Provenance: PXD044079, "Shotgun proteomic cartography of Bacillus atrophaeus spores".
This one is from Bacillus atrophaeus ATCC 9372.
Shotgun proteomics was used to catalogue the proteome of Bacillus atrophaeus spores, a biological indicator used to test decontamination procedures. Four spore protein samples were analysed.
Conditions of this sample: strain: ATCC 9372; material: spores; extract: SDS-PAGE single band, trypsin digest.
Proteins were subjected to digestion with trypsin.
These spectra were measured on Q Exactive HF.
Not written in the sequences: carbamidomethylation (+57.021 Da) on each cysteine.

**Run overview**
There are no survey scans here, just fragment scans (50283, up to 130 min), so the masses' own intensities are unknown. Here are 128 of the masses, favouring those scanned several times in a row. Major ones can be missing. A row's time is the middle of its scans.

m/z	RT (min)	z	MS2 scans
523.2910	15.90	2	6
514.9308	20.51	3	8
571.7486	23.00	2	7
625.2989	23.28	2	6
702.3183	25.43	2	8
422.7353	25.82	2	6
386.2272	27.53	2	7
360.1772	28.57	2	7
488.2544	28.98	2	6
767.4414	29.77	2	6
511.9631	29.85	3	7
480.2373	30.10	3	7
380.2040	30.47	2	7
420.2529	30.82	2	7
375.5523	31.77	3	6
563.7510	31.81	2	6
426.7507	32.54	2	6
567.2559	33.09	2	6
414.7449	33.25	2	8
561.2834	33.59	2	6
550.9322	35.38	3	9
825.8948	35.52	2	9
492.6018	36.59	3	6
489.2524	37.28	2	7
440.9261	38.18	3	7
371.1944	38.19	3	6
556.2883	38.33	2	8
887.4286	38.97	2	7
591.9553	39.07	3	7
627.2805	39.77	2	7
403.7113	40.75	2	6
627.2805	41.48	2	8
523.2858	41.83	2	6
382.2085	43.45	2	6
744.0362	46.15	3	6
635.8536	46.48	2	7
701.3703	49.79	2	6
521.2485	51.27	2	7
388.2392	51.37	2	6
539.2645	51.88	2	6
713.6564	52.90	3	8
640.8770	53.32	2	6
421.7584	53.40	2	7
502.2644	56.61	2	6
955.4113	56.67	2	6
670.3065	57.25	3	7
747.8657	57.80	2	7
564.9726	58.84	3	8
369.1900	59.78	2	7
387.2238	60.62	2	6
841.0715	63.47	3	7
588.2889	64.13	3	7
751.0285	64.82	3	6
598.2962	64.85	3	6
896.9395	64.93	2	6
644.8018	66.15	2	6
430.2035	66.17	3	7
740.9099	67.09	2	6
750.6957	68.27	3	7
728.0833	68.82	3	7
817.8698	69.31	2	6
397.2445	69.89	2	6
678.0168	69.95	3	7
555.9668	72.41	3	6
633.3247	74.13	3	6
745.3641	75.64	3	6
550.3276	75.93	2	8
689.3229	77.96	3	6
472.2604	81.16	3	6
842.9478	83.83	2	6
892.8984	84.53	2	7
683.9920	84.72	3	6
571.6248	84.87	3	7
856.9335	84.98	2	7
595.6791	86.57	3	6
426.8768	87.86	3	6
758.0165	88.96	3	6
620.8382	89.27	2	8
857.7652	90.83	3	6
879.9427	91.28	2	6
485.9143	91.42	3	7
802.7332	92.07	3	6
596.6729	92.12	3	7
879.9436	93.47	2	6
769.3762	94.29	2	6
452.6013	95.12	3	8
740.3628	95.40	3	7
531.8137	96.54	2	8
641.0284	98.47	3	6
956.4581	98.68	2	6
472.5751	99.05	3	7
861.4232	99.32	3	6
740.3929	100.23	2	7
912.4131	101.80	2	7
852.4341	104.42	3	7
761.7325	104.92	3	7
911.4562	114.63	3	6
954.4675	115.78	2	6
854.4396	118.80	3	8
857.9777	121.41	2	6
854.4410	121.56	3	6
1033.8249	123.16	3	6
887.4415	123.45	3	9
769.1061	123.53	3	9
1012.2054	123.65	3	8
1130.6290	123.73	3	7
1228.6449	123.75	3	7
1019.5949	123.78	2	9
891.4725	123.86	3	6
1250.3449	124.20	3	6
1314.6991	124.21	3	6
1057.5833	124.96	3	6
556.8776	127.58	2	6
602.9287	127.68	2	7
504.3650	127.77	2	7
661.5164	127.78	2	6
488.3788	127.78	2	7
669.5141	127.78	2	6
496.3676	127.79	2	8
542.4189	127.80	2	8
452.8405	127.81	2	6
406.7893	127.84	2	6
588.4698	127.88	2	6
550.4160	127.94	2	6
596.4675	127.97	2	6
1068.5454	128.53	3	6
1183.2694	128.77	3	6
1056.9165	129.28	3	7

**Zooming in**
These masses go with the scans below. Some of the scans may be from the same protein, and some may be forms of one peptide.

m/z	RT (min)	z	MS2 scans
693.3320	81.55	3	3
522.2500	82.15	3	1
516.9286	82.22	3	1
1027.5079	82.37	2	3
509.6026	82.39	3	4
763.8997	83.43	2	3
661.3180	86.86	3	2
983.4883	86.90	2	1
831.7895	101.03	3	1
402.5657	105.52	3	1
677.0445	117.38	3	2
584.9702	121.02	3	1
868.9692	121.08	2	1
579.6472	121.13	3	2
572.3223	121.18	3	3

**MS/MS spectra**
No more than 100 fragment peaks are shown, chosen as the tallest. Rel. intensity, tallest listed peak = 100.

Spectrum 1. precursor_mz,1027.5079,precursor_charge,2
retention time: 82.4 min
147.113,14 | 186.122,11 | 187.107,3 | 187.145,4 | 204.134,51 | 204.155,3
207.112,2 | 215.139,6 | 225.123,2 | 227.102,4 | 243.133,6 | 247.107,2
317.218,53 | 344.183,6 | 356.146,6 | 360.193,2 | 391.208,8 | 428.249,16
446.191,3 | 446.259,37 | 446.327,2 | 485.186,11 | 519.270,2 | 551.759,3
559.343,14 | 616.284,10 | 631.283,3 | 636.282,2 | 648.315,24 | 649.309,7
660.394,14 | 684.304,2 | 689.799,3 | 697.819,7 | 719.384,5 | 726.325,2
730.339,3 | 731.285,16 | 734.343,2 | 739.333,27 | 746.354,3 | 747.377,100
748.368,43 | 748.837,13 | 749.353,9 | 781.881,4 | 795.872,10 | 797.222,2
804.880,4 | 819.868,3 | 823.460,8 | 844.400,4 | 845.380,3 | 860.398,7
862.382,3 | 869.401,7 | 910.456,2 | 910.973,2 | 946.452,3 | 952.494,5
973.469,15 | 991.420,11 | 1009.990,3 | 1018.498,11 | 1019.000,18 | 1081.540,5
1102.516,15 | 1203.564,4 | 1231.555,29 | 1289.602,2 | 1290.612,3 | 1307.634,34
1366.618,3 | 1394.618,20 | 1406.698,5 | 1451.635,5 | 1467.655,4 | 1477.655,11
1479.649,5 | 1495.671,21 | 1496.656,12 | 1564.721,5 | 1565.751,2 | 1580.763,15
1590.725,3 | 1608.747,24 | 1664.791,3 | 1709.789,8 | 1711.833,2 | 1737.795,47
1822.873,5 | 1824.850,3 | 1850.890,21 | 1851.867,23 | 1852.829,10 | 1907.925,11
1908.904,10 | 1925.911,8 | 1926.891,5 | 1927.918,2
Fragment annotation:
y1: 147.113
y2-H2O: 186.122
y2-NH3: 187.107
internal TI-CO: 187.145
y2: 204.134
a2: 207.112
internal TI: 215.139
internal IE-H2O: 225.123
internal PE: 227.102
internal IE: 243.133
y3: 317.218
internal TIE: 344.183
internal PEE: 356.146
b3: 391.208
y4-H2O: 428.249
y4: 446.259
internal PEEE: 485.186
b4: 519.270
b9^2: 551.759
y5: 559.343
b10^2: 616.284
b5-NH3: 631.283
b5: 648.315
y6: 660.394
b11^2: 697.819
a6: 719.384
b12-H2O^2: 739.333
b6: 747.377
b13-H2O^2: 795.872
b13^2: 804.880
y7: 823.460
b14-H2O^2: 860.398
b14^2: 869.401
y15^2: 910.456
y8: 952.494
b8: 973.469
parent-H2O^2: 1018.498
parent-NH3^2: 1019.000
y9: 1081.540
b9: 1102.516
a10: 1203.564
b10: 1231.555
y11-NH3: 1290.612
y11: 1307.634
a11: 1366.618
b11: 1394.618
y12: 1406.698
b12-H2O: 1477.655
b12: 1495.671
a13: 1580.763
b13-H2O: 1590.725
b13: 1608.747
a14: 1709.789
b14: 1737.795
a15: 1822.873
b15: 1850.890
Ranking:
#1 SFRQEVPEEEYTIELGK (prob. 99%)
Source protein: Pyruvate dehydrogenase (E1 subunit beta) (BATR1942_05065, A0ABN3ZBK5)

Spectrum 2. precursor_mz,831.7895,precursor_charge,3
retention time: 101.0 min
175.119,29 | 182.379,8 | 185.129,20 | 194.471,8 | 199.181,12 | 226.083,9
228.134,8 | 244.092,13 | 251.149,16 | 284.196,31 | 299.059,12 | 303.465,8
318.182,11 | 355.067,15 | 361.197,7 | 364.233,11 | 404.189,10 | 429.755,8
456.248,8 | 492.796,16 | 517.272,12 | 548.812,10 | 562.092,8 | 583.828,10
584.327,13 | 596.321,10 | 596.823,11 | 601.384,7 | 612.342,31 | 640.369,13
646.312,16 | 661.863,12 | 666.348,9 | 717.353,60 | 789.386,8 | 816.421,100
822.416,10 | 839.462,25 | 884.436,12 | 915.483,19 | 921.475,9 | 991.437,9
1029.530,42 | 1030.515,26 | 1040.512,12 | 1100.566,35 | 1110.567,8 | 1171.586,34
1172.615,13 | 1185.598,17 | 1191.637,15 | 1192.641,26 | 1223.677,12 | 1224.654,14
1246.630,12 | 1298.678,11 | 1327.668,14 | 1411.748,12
Fragment annotation:
y1: 175.119
b2: 185.129
internal VQ: 228.134
b3: 284.196
y3: 404.189
internal VVQE: 456.248
y4: 517.272
b11^2: 583.828
b11^2+i: 584.327
b12^2: 612.342
b6: 640.369
y5: 646.312
y6: 717.353
y7: 816.421
b8: 839.462
y8: 915.483
y9: 1029.530
y10: 1100.566
b12: 1223.677
Ranking:
#1 AIVVQEAQKQAGVAANVVAEINDR (prob. 99%)
Source protein: Pyruvate dehydrogenase (E1 subunit beta) (BATR1942_05065, A0ABN3ZBK5)

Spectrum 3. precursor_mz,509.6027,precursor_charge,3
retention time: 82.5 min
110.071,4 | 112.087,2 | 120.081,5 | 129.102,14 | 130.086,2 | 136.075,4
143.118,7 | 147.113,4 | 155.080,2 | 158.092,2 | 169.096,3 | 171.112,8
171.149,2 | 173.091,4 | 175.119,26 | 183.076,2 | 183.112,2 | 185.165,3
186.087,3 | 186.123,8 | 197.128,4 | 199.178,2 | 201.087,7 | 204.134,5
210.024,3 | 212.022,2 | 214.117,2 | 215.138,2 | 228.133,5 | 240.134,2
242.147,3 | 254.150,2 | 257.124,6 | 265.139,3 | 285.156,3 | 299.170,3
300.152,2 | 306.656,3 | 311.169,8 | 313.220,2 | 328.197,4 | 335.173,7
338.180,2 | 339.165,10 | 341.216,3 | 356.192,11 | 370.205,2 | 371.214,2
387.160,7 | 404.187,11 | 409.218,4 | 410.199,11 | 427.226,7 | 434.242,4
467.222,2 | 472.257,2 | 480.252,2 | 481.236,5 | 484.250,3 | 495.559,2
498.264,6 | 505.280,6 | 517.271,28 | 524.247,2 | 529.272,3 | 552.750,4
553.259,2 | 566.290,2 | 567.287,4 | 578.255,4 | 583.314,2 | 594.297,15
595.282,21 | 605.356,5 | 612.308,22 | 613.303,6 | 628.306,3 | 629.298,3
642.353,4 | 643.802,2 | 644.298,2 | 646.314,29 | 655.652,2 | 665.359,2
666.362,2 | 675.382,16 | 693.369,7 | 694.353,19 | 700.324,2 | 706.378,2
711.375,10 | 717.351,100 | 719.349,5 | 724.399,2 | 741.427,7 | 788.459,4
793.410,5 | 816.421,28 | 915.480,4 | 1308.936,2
Compared with scan 2, the neutral mass is about 966.56 Da lighter. Recurring here: that scan's y1, y3, y4, y5, y6, y7 and y8. Moved by the same mass: that scan's b12 to 257.124 (b3 here).
Fragment annotation:
immonium R-NH3: 112.087
internal VA-CO: 143.118
y1-NH3: 158.092
internal VA: 171.112
internal AE-CO: 173.091
y1: 175.119
b2-NH3: 183.076
internal AN: 186.087
internal NV-CO: 186.123
internal AE: 201.087
internal NV: 214.117
internal IN: 228.133
internal VAA: 242.147
b3: 257.124
internal ANV: 285.156
internal AGVA: 299.170
internal VAE: 300.152
a4: 328.197
b4-H2O: 338.180
b4-NH3: 339.165
b4: 356.192
y3-NH3: 387.160
y3: 404.187
b5-H2O: 409.218
b5-NH3: 410.199
b5: 427.226
b6-H2O: 480.252
b6-NH3: 481.236
b6: 498.264
y4: 517.271
b7-H2O: 594.297
b7-NH3: 595.282
b7: 612.308
y5-H2O: 628.306
y5: 646.314
b8-H2O: 693.369
b8-NH3: 694.353
y6-NH3: 700.324
b8: 711.375
y6: 717.351
b9-NH3: 793.410
y7: 816.421
y8: 915.480
Ranking:
#1 QAGVAANVVAEINDR (prob. 99%)
Source protein: Pyruvate dehydrogenase (E1 subunit beta) (BATR1942_05065, A0ABN3ZBK5)
Probable co-eluting peptide: SKQQIGVIGLAVMGK/3 at m/z 510.30, with y1 147.113, y2 204.134, y3 335.173, y4 434.242, y5 505.280, b6 642.353, y7 675.382, b7 741.427

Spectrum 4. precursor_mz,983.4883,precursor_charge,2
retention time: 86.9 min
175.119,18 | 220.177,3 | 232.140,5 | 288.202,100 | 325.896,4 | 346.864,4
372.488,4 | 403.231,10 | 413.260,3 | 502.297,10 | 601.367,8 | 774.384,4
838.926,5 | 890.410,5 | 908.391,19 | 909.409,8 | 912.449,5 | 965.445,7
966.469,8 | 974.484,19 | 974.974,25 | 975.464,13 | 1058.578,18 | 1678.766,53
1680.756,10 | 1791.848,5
Fragment annotation:
y1: 175.119
y2: 288.202
y3: 403.231
y4: 502.297
y5: 601.367
b8: 908.391
y16^2: 912.449
parent-H2O^2: 974.484
parent-NH3^2: 974.974
y10: 1058.578
b16: 1678.766
b17: 1791.848
Ranking:
#1 AAEELEKDGISAEVVDLR, carrying a sodium ion in place of a proton (+21.982 Da) at an undetermined site (prob. 40%)
Source protein: Pyruvate dehydrogenase (E1 subunit beta) (BATR1942_05065, A0ABN3ZBK5), if the peptide is right

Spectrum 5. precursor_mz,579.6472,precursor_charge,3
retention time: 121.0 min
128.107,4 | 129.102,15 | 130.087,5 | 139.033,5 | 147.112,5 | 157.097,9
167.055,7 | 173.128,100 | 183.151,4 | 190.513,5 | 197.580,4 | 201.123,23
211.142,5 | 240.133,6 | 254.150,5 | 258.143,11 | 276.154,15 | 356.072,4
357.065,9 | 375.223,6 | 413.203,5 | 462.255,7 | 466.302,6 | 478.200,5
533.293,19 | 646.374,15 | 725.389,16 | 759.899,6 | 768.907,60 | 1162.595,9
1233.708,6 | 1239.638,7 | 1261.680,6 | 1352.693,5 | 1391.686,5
Fragment annotation:
y1-H2O: 129.102
y1-NH3: 130.087
y1: 147.112
a2: 173.128
b2: 201.123
internal PL: 211.142
y2-H2O: 258.143
y2: 276.154
y3: 375.223
y4: 462.255
y5: 533.293
y6: 646.374
y13^2: 725.389
y14-H2O^2: 759.899
y14^2: 768.907
y11: 1239.638
Ranking:
#1 TVSPLDIETIIASVEK, carrying a sodium ion in place of a proton (+21.982 Da) at an undetermined site (prob. 90%)
Source protein: Pyruvate dehydrogenase (E1 subunit beta) (BATR1942_05065, A0ABN3ZBK5)

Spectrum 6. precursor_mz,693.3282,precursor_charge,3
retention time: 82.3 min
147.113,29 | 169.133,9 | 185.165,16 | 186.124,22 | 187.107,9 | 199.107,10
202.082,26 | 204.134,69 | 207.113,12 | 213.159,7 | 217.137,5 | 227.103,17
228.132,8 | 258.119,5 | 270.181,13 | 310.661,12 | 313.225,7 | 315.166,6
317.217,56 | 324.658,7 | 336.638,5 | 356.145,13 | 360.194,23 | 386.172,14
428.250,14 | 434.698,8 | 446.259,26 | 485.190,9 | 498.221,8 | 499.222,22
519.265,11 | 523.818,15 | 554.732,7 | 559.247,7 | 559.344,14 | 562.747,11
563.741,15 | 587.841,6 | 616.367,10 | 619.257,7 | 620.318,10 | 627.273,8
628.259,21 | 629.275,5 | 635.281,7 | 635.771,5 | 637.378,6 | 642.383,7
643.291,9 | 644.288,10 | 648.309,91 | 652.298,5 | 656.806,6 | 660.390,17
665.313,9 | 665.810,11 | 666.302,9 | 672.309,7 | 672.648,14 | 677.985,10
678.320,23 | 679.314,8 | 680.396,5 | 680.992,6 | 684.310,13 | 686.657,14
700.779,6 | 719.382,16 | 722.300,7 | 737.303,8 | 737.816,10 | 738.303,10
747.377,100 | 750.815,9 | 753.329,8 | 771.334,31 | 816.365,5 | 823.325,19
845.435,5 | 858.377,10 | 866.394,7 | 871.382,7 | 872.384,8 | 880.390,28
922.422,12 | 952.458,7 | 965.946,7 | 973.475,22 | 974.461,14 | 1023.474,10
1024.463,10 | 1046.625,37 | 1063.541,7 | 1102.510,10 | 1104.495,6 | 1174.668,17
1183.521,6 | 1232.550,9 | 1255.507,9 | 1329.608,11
Against scan 1, the neutral mass is about 23.96 Da heavier. The peaks in common include that scan's b5, b6, y1, y2, y3, y4, y5 and y6. Shifted by that mass, divided by the ion's charge: scan 1's b9^2 to 563.741, b10 to 1255.507, b10^2 to 628.259, y15^2 to 922.422.
Fragment annotation:
y1: 147.113
y2-H2O: 186.124
y2-NH3: 187.107
y2: 204.134
a2: 207.113
y3: 317.217
b5^2: 324.658
y4-H2O: 428.250
y4: 446.259
b8^2: 499.222
b4: 519.265
b9-H2O^2: 554.732
y5: 559.344
b9^2: 563.741
b10-H2O^2: 619.257
a5: 620.318
b10^2: 628.259
y6-H2O: 642.383
b5: 648.309
y6: 660.390
y11^2: 666.302
b11-H2O^2: 700.779
a6: 719.382
b6: 747.377
b14-H2O^2: 872.384
y15^2: 922.422
y9-H2O: 1063.541
b10: 1255.507
Ranking:
#1 SFRQEVPEEEYTIELGK with an aluminium ion in place of three protons (+23.958 Da) (unlocalised) (prob. 90%)
Source protein: Pyruvate dehydrogenase (E1 subunit beta) (BATR1942_05065, A0ABN3ZBK5)

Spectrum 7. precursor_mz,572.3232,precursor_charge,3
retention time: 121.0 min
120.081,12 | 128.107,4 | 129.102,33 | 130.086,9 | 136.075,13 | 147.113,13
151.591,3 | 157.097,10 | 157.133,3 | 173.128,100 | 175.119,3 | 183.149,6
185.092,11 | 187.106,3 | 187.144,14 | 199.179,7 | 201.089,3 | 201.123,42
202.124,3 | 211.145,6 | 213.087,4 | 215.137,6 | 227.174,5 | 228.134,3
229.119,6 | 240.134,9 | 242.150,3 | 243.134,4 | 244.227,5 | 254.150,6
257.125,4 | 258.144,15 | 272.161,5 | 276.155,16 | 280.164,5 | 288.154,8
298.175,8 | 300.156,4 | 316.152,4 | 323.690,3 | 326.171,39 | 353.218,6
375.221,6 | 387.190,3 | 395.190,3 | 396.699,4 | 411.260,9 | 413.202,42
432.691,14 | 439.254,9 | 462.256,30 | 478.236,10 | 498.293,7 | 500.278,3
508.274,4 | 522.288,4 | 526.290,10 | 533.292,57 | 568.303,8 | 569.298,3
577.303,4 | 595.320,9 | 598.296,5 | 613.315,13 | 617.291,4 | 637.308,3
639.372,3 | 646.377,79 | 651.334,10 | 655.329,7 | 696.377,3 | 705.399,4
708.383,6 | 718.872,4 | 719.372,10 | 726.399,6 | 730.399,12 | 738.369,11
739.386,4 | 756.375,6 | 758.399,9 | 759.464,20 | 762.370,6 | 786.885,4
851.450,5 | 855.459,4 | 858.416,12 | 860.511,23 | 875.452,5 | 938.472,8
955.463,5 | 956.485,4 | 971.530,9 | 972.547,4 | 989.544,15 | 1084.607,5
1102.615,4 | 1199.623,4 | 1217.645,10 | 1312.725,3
Against scan 5, the neutral mass is about 21.97 Da lighter. Recurring here: that scan's b2, y1, y2, y3, y4, y5 and y6. Shifted by that mass: scan 5's y11 to 1217.645.
Fragment annotation:
y1-H2O: 129.102
y1-NH3: 130.086
y1: 147.113
internal SP-CO: 157.097
a2: 173.128
internal PL-CO: 183.149
internal SP: 185.092
internal VS: 187.106
internal TI-CO: 187.144
internal II-CO: 199.179
b2: 201.123
internal PL: 211.145
internal TI: 215.137
internal II: 227.174
internal LD: 229.119
internal IE: 243.134
internal IAS-H2O: 254.150
y2-H2O: 258.144
internal IAS: 272.161
y2: 276.155
internal SPL-H2O: 280.164
b3: 288.154
internal SPL: 298.175
internal SVE: 316.152
y6^2: 323.690
internal PLD: 326.171
y3: 375.221
internal SPLD: 413.202
internal PLDI: 439.254
y4: 462.256
b5: 498.293
y5: 533.292
b6-H2O: 595.320
b6: 613.315
y6: 646.377
y13-H2O^2: 705.399
b7-H2O: 708.383
b7: 726.399
y7: 759.464
b8: 855.459
y8: 860.511
b9-H2O: 938.472
b9: 956.485
y9-H2O: 971.530
y9: 989.544
y10-H2O: 1084.607
y10: 1102.615
y11: 1217.645
y12-H2O: 1312.725
Ranking:
#1 TVSPLDIETIIASVEK (prob. 99%)
Source protein: Pyruvate dehydrogenase (E1 subunit beta) (BATR1942_05065, A0ABN3ZBK5)

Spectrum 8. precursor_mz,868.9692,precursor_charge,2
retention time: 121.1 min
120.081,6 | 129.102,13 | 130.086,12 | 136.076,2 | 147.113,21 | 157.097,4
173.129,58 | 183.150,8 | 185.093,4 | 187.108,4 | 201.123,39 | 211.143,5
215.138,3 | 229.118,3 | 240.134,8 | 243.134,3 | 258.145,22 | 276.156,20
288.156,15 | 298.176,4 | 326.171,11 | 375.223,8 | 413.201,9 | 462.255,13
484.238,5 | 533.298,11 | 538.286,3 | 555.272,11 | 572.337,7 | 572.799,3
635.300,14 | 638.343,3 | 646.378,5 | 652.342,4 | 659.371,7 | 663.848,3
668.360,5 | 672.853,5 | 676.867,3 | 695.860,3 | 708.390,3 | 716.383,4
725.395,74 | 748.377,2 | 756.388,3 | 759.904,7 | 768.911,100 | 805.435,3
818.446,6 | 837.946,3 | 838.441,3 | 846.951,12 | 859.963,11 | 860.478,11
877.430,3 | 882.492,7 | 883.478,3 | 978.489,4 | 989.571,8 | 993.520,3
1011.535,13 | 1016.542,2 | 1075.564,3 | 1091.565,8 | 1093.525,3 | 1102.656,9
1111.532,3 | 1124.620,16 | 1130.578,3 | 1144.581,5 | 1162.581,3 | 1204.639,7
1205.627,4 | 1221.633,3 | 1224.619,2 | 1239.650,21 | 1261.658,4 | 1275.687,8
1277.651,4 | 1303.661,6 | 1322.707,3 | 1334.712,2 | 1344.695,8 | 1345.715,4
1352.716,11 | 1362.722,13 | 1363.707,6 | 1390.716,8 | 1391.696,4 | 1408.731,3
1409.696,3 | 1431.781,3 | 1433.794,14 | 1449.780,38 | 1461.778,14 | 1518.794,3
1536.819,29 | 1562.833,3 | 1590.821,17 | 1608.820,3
Same neutral mass as scan 5, at another charge and at about the same time. Shared peaks include that scan's y2, y3, y4, y5, y6, y11, y13^2 and y14^2.
Fragment annotation:
y1-H2O: 129.102
y1-NH3: 130.086
y1: 147.113
internal SP-CO: 157.097
a2: 173.129
internal PL-CO: 183.150
internal SP: 185.093
internal VS: 187.108
b2: 201.123
internal PL: 211.143
internal TI: 215.138
internal VE: 229.118
internal IE: 243.134
y2-H2O: 258.145
y2: 276.156
b3: 288.156
internal SPL: 298.176
y3: 375.223
y4: 462.255
y5: 533.298
b6: 635.300
y6: 646.378
y12-NH3^2: 668.360
y12^2: 676.867
y13-H2O^2: 716.383
y13^2: 725.395
b7: 748.377
y14-H2O^2: 759.904
y14^2: 768.911
y15^2: 818.446
parent-H2O^2: 859.963
b8: 877.430
b9: 978.489
b10: 1091.565
b11: 1204.639
y11-H2O: 1221.633
y11: 1239.650
b12: 1275.687
y12-H2O: 1334.712
b13-H2O: 1344.695
y12: 1352.716
b13: 1362.722
y13-H2O: 1431.781
a14: 1433.794
y13: 1449.780
b14: 1461.778
y14-H2O: 1518.794
y14: 1536.819
a15: 1562.833
b15: 1590.821
Ranking:
#1 TVSPLDIETIIASVEK with a sodium ion in place of a proton (+21.982 Da); the site is not settled (prob. 90%)
Source protein: Pyruvate dehydrogenase (E1 subunit beta) (BATR1942_05065, A0ABN3ZBK5)

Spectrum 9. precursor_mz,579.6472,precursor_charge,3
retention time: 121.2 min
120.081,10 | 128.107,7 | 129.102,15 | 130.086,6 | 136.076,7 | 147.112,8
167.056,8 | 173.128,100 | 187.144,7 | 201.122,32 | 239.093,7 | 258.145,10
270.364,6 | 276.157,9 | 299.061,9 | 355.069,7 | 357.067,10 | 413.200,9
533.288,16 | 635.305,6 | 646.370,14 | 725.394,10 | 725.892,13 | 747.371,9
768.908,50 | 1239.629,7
The same precursor as scan 5 and at about the same time. Recurring here: that scan's b2, y1, y2, y5, y6, y11, y13^2 and y14^2.
Fragment annotation:
y1-H2O: 129.102
y1-NH3: 130.086
y1: 147.112
a2: 173.128
b2: 201.122
y2-H2O: 258.145
y2: 276.157
y5: 533.288
b6: 635.305
y6: 646.370
y13^2: 725.394
y13^2+i: 725.892
y14^2: 768.908
y11: 1239.629
Ranking:
#1 TVSPLDIETIIASVEK plus a sodium ion in place of a proton (+21.982 Da), site not determined (prob. 90%)
Source protein: Pyruvate dehydrogenase (E1 subunit beta) (BATR1942_05065, A0ABN3ZBK5)

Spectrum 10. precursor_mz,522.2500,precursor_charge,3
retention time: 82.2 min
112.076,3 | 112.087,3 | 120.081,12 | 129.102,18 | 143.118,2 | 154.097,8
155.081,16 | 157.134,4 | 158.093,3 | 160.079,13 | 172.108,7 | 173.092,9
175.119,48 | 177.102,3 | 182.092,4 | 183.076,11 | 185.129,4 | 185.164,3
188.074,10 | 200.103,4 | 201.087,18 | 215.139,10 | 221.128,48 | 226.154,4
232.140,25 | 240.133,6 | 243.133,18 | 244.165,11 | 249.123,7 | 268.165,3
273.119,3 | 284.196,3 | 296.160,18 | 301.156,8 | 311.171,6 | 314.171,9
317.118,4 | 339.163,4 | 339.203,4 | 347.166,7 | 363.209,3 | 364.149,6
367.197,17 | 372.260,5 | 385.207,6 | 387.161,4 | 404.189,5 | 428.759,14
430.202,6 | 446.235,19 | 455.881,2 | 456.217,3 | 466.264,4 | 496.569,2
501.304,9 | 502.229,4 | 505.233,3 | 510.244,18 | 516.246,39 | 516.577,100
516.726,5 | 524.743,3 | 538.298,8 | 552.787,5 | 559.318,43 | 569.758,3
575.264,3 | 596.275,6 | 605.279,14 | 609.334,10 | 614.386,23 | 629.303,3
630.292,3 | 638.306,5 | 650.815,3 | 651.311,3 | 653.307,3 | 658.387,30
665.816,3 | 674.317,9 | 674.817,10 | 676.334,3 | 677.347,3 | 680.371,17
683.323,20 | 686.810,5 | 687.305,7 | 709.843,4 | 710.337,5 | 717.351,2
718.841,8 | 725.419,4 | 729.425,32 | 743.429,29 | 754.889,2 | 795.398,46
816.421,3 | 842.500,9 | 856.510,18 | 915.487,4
Fragment annotation: no assignments
Ranking: no reliable match

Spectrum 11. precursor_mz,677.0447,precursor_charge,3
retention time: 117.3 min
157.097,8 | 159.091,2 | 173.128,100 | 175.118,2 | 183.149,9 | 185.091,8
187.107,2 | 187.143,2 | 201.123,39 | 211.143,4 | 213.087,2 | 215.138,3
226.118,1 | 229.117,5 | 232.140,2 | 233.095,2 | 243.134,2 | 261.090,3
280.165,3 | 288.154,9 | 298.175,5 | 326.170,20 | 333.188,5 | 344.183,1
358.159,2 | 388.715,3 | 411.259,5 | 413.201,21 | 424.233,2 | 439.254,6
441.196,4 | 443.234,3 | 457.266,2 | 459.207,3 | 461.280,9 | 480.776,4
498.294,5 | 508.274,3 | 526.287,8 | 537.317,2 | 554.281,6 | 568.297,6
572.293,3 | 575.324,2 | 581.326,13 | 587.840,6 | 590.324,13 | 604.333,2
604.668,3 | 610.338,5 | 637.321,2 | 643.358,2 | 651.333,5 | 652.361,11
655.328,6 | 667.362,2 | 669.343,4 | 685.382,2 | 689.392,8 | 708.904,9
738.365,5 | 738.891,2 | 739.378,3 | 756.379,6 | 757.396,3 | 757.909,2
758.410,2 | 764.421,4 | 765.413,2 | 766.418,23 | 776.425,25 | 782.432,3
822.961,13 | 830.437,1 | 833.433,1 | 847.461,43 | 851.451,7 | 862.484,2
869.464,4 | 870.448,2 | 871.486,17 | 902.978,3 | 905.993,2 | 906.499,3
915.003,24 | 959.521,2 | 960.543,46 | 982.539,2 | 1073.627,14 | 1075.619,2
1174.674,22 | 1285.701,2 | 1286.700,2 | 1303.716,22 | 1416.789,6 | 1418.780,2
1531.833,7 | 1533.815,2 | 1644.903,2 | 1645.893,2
Against scan 7, this peptide measures about 314.16 Da heavier. The peaks in common include scan 7's b2, b3 and b5. Shifted by that mass: that scan's y1 to 461.280 (y4 here), y2 to 590.324 (y5 here), y3 to 689.392 (y6 here), y4 to 776.425 (y7 here), y5 to 847.461 (y8 here).
Fragment annotation:
internal SP-CO: 157.097
a2: 173.128
y1: 175.118
internal PL-CO: 183.149
internal SP: 185.091
internal VS: 187.107
internal TI-CO: 187.143
b2: 201.123
internal PL: 211.143
internal TI: 215.138
internal LD: 229.117
y2: 232.140
internal IE: 243.134
internal SPL-H2O: 280.165
b3: 288.154
internal SPL: 298.175
internal PLD: 326.170
y3: 333.188
internal IET: 344.183
internal DIE: 358.159
y7^2: 388.715
internal SPLD: 413.201
y8^2: 424.233
internal PLDI: 439.254
internal IETI: 457.266
internal DIET: 459.207
y4: 461.280
y9^2: 480.776
b5: 498.294
y10^2: 537.317
internal PLDIE: 568.297
y16^3: 581.326
y11^2: 587.840
y5: 590.324
y17^3: 610.338
y12-H2O^2: 643.358
y12^2: 652.361
internal PLDIET: 669.343
y6: 689.392
y13^2: 708.904
y14-NH3^2: 757.909
y7-H2O: 758.410
y14^2: 766.418
y7: 776.425
y15^2: 822.961
y8-NH3: 830.437
y8: 847.461
y16-H2O^2: 862.484
y16^2: 871.486
y17-H2O^2: 905.993
y17-H2O^2+i: 906.499
y17^2: 915.003
y9: 960.543
y10: 1073.627
y11: 1174.674
y12-H2O: 1285.701
y12-NH3: 1286.700
y12: 1303.716
y13: 1416.789
y14: 1531.833
y15: 1644.903
y15+i: 1645.893
Ranking:
#1 TVSPLDIETIIASVEKTGR (prob. 99%)
Source protein: Pyruvate dehydrogenase (E1 subunit beta) (BATR1942_05065, A0ABN3ZBK5)

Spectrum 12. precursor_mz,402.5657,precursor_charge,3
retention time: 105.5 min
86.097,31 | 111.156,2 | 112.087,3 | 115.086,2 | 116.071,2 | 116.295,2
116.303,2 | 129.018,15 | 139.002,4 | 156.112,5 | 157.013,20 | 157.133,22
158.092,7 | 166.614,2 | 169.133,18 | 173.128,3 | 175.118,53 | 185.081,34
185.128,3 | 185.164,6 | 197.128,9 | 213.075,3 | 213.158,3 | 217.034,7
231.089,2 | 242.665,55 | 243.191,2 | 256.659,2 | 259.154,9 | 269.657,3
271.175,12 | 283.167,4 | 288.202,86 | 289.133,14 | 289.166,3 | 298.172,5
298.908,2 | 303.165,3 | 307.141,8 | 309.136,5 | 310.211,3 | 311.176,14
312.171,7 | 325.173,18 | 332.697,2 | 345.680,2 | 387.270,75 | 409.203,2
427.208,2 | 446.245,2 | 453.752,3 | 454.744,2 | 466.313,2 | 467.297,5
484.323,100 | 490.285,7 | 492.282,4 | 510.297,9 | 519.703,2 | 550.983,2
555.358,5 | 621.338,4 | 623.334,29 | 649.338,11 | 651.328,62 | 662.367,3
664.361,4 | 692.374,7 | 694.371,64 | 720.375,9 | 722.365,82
Fragment annotation:
immonium L/I: 86.097
immonium R-NH3: 112.087
a2: 157.133
y1-NH3: 158.092
internal PV-CO: 169.133
y1: 175.118
b2: 185.128
internal VL-CO: 185.164
internal PV: 197.128
internal VL: 213.158
y4^2: 242.665
y2-NH3: 271.175
y2: 288.202
internal PVL: 310.211
y6-H2O^2: 345.680
y3: 387.270
y8^2: 454.744
y4-H2O: 466.313
y4-NH3: 467.297
y4: 484.323
y5: 555.358
a6: 623.334
b6: 651.328
a7: 694.371
b7: 722.365
Ranking:
#1 AILSLEAPVLR plus an aluminium ion in place of three protons (+23.958 Da), site not determined (prob. 90%)
Source protein: Pyruvate dehydrogenase (E1 subunit beta) (BATR1942_05065, A0ABN3ZBK5)

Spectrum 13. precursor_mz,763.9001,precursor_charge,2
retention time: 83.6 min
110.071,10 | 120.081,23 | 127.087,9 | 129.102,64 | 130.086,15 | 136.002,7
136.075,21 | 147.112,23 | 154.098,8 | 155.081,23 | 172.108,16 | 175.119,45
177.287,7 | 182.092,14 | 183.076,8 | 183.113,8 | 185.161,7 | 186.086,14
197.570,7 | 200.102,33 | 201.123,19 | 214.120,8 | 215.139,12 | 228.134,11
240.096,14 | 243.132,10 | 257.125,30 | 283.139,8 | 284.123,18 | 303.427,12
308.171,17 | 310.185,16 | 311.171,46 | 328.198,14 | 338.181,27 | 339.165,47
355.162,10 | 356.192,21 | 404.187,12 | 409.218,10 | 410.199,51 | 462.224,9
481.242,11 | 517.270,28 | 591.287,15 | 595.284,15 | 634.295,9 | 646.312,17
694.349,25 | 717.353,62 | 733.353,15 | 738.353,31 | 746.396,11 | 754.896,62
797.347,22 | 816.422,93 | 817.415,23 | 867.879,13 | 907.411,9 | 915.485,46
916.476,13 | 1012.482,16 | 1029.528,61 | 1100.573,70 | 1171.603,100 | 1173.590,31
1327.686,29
The same neutral mass as scan 3, at another charge. Shared peaks include that scan's b4, y1, y3, y4, y5, y6, y7 and y8.
Fragment annotation:
a2: 172.108
y1: 175.119
b2-H2O: 182.092
b2-NH3: 183.076
internal AN: 186.086
b2: 200.102
internal NV: 214.120
internal EI-CO: 215.139
internal IN: 228.134
b3-NH3: 240.096
internal EI: 243.132
b3: 257.125
a4: 328.198
b4-H2O: 338.181
b4-NH3: 339.165
b4: 356.192
y3: 404.187
b5-H2O: 409.218
b5-NH3: 410.199
b6-NH3: 481.242
y4: 517.270
b7-NH3: 595.284
y5: 646.312
b8-NH3: 694.349
y6: 717.353
parent-H2O^2: 754.896
y7: 816.422
y8: 915.485
y9: 1029.528
y10: 1100.573
y11: 1171.603
y13: 1327.686
Ranking:
#1 QAGVAANVVAEINDR (prob. 99%)
Source protein: Pyruvate dehydrogenase (E1 subunit beta) (BATR1942_05065, A0ABN3ZBK5)

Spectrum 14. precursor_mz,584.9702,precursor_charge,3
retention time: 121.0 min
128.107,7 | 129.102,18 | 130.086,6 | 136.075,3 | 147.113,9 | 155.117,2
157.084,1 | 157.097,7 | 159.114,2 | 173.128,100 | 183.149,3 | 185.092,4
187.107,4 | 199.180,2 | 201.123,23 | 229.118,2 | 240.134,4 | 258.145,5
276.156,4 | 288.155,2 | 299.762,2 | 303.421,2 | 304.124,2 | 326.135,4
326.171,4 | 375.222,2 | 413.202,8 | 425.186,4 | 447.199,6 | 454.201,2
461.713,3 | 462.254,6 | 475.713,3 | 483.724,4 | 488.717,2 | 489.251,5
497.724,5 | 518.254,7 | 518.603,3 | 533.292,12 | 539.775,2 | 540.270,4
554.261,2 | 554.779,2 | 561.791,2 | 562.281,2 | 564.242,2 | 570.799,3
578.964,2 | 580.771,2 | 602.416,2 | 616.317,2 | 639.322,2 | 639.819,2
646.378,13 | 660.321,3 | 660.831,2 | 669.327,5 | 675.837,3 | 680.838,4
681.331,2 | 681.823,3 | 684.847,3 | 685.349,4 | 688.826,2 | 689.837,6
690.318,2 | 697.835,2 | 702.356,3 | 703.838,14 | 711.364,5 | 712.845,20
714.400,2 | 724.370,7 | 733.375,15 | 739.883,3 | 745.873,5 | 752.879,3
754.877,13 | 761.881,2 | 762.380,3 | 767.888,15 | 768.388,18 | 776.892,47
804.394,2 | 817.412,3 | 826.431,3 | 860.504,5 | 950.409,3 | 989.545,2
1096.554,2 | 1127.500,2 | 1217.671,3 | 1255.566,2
Relative to scan 7, the neutral mass is about 37.94 Da heavier. Shared peaks include scan 7's y1, y2, y3, y4, y5, y6, y8 and y9.
Fragment annotation:
y1-H2O: 129.102
y1-NH3: 130.086
y1: 147.113
internal SP-CO: 157.097
internal VS-CO: 159.114
a2: 173.128
internal SP: 185.092
internal VS: 187.107
b2: 201.123
internal VE: 229.118
y2-H2O: 258.145
y2: 276.156
b3: 288.155
y3: 375.222
y4: 462.254
y13^3: 489.251
y5: 533.292
parent-H2O^3: 578.964
y6: 646.378
y12-H2O^2: 675.837
y12^2: 684.847
y12^2+i: 685.349
y13-H2O^2: 724.370
y13^2: 733.375
y14-H2O^2: 767.888
y14-NH3^2: 768.388
y14^2: 776.892
y15-H2O^2: 817.412
y15^2: 826.431
y8: 860.504
y9: 989.545
Ranking:
#1 TVSPLDIETIIASVEK + a calcium ion in place of two protons (+37.947 Da) (site open) (prob. 90%)
Source protein: Pyruvate dehydrogenase (E1 subunit beta) (BATR1942_05065, A0ABN3ZBK5)

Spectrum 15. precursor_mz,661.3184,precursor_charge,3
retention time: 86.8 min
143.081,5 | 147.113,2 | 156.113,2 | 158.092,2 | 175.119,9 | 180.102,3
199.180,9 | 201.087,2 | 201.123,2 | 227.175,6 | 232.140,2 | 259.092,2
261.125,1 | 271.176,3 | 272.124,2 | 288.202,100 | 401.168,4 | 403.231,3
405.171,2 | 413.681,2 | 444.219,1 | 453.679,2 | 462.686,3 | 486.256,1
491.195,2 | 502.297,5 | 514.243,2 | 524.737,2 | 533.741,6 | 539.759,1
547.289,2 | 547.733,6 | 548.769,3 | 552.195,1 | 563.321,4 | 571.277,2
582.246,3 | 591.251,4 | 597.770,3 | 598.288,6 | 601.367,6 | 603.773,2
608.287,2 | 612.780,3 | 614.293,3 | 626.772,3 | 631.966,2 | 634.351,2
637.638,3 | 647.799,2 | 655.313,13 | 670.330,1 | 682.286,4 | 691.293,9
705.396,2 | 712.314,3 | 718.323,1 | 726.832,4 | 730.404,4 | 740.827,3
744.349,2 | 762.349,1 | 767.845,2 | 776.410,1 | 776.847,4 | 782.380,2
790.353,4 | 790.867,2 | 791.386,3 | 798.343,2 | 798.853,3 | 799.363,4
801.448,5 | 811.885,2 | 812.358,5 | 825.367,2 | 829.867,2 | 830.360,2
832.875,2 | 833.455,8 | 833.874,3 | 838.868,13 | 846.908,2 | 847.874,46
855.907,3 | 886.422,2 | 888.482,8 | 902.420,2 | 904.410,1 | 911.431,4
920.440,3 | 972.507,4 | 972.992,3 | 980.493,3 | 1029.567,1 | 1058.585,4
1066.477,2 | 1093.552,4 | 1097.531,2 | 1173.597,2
Fragment annotation:
b2: 143.081
y1-NH3: 158.092
y1: 175.119
internal AE: 201.087
internal IS: 201.123
internal EE: 259.092
y2-NH3: 271.176
b3: 272.124
y2: 288.202
b4: 401.168
y3: 403.231
b7^2: 405.171
b8-H2O^2: 453.679
b8^2: 462.686
a5: 486.256
b9^2: 491.195
y4: 502.297
b5: 514.243
b10^2: 547.733
b11-H2O^2: 582.246
b11^2: 591.251
y5: 601.367
b12^2: 626.772
y17^3: 637.638
parent-H2O^3: 655.313
b13-H2O^2: 682.286
b13^2: 691.293
y6: 730.404
b14^2: 740.827
y14-H2O^2: 782.380
b15^2: 790.353
y14^2: 791.386
y7: 801.448
b16-H2O^2: 838.868
y15-H2O^2: 846.908
b16^2: 847.874
y15^2: 855.907
y8: 888.482
b17^2: 904.410
y16-H2O^2: 911.431
y16^2: 920.440
y10: 1058.585
y11: 1173.597
Ranking:
#1 AAEELEKDGISAEVVDLR, carrying a calcium ion in place of two protons (+37.947 Da) at an undetermined site (prob. 90%)
Source protein: Pyruvate dehydrogenase (E1 subunit beta) (BATR1942_05065, A0ABN3ZBK5)

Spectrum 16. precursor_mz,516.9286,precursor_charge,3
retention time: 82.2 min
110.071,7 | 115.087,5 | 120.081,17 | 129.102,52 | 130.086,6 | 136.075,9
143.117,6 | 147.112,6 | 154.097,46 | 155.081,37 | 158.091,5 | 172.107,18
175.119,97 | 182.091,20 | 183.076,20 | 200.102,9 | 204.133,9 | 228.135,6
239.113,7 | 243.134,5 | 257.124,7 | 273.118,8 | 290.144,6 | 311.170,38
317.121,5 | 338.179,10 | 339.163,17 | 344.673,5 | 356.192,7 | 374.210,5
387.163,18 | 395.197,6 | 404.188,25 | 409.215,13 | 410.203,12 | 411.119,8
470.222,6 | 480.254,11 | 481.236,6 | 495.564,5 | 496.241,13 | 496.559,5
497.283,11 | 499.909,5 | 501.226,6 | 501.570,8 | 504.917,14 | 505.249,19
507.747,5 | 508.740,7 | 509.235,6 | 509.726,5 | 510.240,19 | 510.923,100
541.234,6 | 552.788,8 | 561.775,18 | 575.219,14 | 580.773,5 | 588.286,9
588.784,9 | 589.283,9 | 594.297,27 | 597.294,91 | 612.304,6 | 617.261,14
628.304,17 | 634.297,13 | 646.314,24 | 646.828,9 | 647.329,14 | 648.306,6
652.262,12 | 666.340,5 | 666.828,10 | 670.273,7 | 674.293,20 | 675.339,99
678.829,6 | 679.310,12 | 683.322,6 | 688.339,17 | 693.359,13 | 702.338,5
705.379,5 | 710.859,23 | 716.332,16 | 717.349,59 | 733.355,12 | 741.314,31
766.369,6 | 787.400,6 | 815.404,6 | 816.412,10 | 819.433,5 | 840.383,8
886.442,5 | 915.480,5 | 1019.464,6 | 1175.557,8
Fragment annotation: no assignments
Ranking: no peptide assigned

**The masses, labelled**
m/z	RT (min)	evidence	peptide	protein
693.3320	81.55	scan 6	SFRQEVPEEEYTIELGK plus an aluminium ion in place of three protons (+23.958 Da), site not determined	Pyruvate dehydrogenase (E1 subunit beta) (A0ABN3ZBK5)
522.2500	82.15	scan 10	no label	-
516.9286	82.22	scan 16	no label	-
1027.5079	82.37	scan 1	SFRQEVPEEEYTIELGK	Pyruvate dehydrogenase (E1 subunit beta) (A0ABN3ZBK5)
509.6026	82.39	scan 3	QAGVAANVVAEINDR	Pyruvate dehydrogenase (E1 subunit beta) (A0ABN3ZBK5)
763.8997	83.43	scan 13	QAGVAANVVAEINDR	Pyruvate dehydrogenase (E1 subunit beta) (A0ABN3ZBK5)
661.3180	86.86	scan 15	AAEELEKDGISAEVVDLR with a calcium ion in place of two protons (+37.947 Da); the site is not settled	Pyruvate dehydrogenase (E1 subunit beta) (A0ABN3ZBK5)
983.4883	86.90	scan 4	AAEELEKDGISAEVVDLR with a sodium ion in place of a proton (+21.982 Da); the site is not settled (only a guess)	Pyruvate dehydrogenase (E1 subunit beta) (A0ABN3ZBK5), if the peptide is right
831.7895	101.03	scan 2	AIVVQEAQKQAGVAANVVAEINDR	Pyruvate dehydrogenase (E1 subunit beta) (A0ABN3ZBK5)
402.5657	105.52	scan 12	AILSLEAPVLR plus an aluminium ion in place of three protons (+23.958 Da), site not determined	Pyruvate dehydrogenase (E1 subunit beta) (A0ABN3ZBK5)
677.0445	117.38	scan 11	TVSPLDIETIIASVEKTGR	Pyruvate dehydrogenase (E1 subunit beta) (A0ABN3ZBK5)
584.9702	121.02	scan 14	TVSPLDIETIIASVEK + a calcium ion in place of two protons (+37.947 Da) (site open)	Pyruvate dehydrogenase (E1 subunit beta) (A0ABN3ZBK5)
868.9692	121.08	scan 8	TVSPLDIETIIASVEK and a sodium ion in place of a proton (+21.982 Da), position not fixed by the fragments	Pyruvate dehydrogenase (E1 subunit beta) (A0ABN3ZBK5)
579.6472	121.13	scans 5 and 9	TVSPLDIETIIASVEK, carrying a sodium ion in place of a proton (+21.982 Da) at an undetermined site	Pyruvate dehydrogenase (E1 subunit beta) (A0ABN3ZBK5)
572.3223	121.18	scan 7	TVSPLDIETIIASVEK	Pyruvate dehydrogenase (E1 subunit beta) (A0ABN3ZBK5)

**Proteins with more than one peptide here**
- Scans 1, 2, 3, 5, 6, 7, 8, 9, 11, 12, 13, 14 and 15: 7 peptides of Pyruvate dehydrogenase (E1 subunit beta) (BATR1942_05065, A0ABN3ZBK5). These scans cover residues 179-195 and 220-291 of its 325 residues. Scan 4 may belong here too.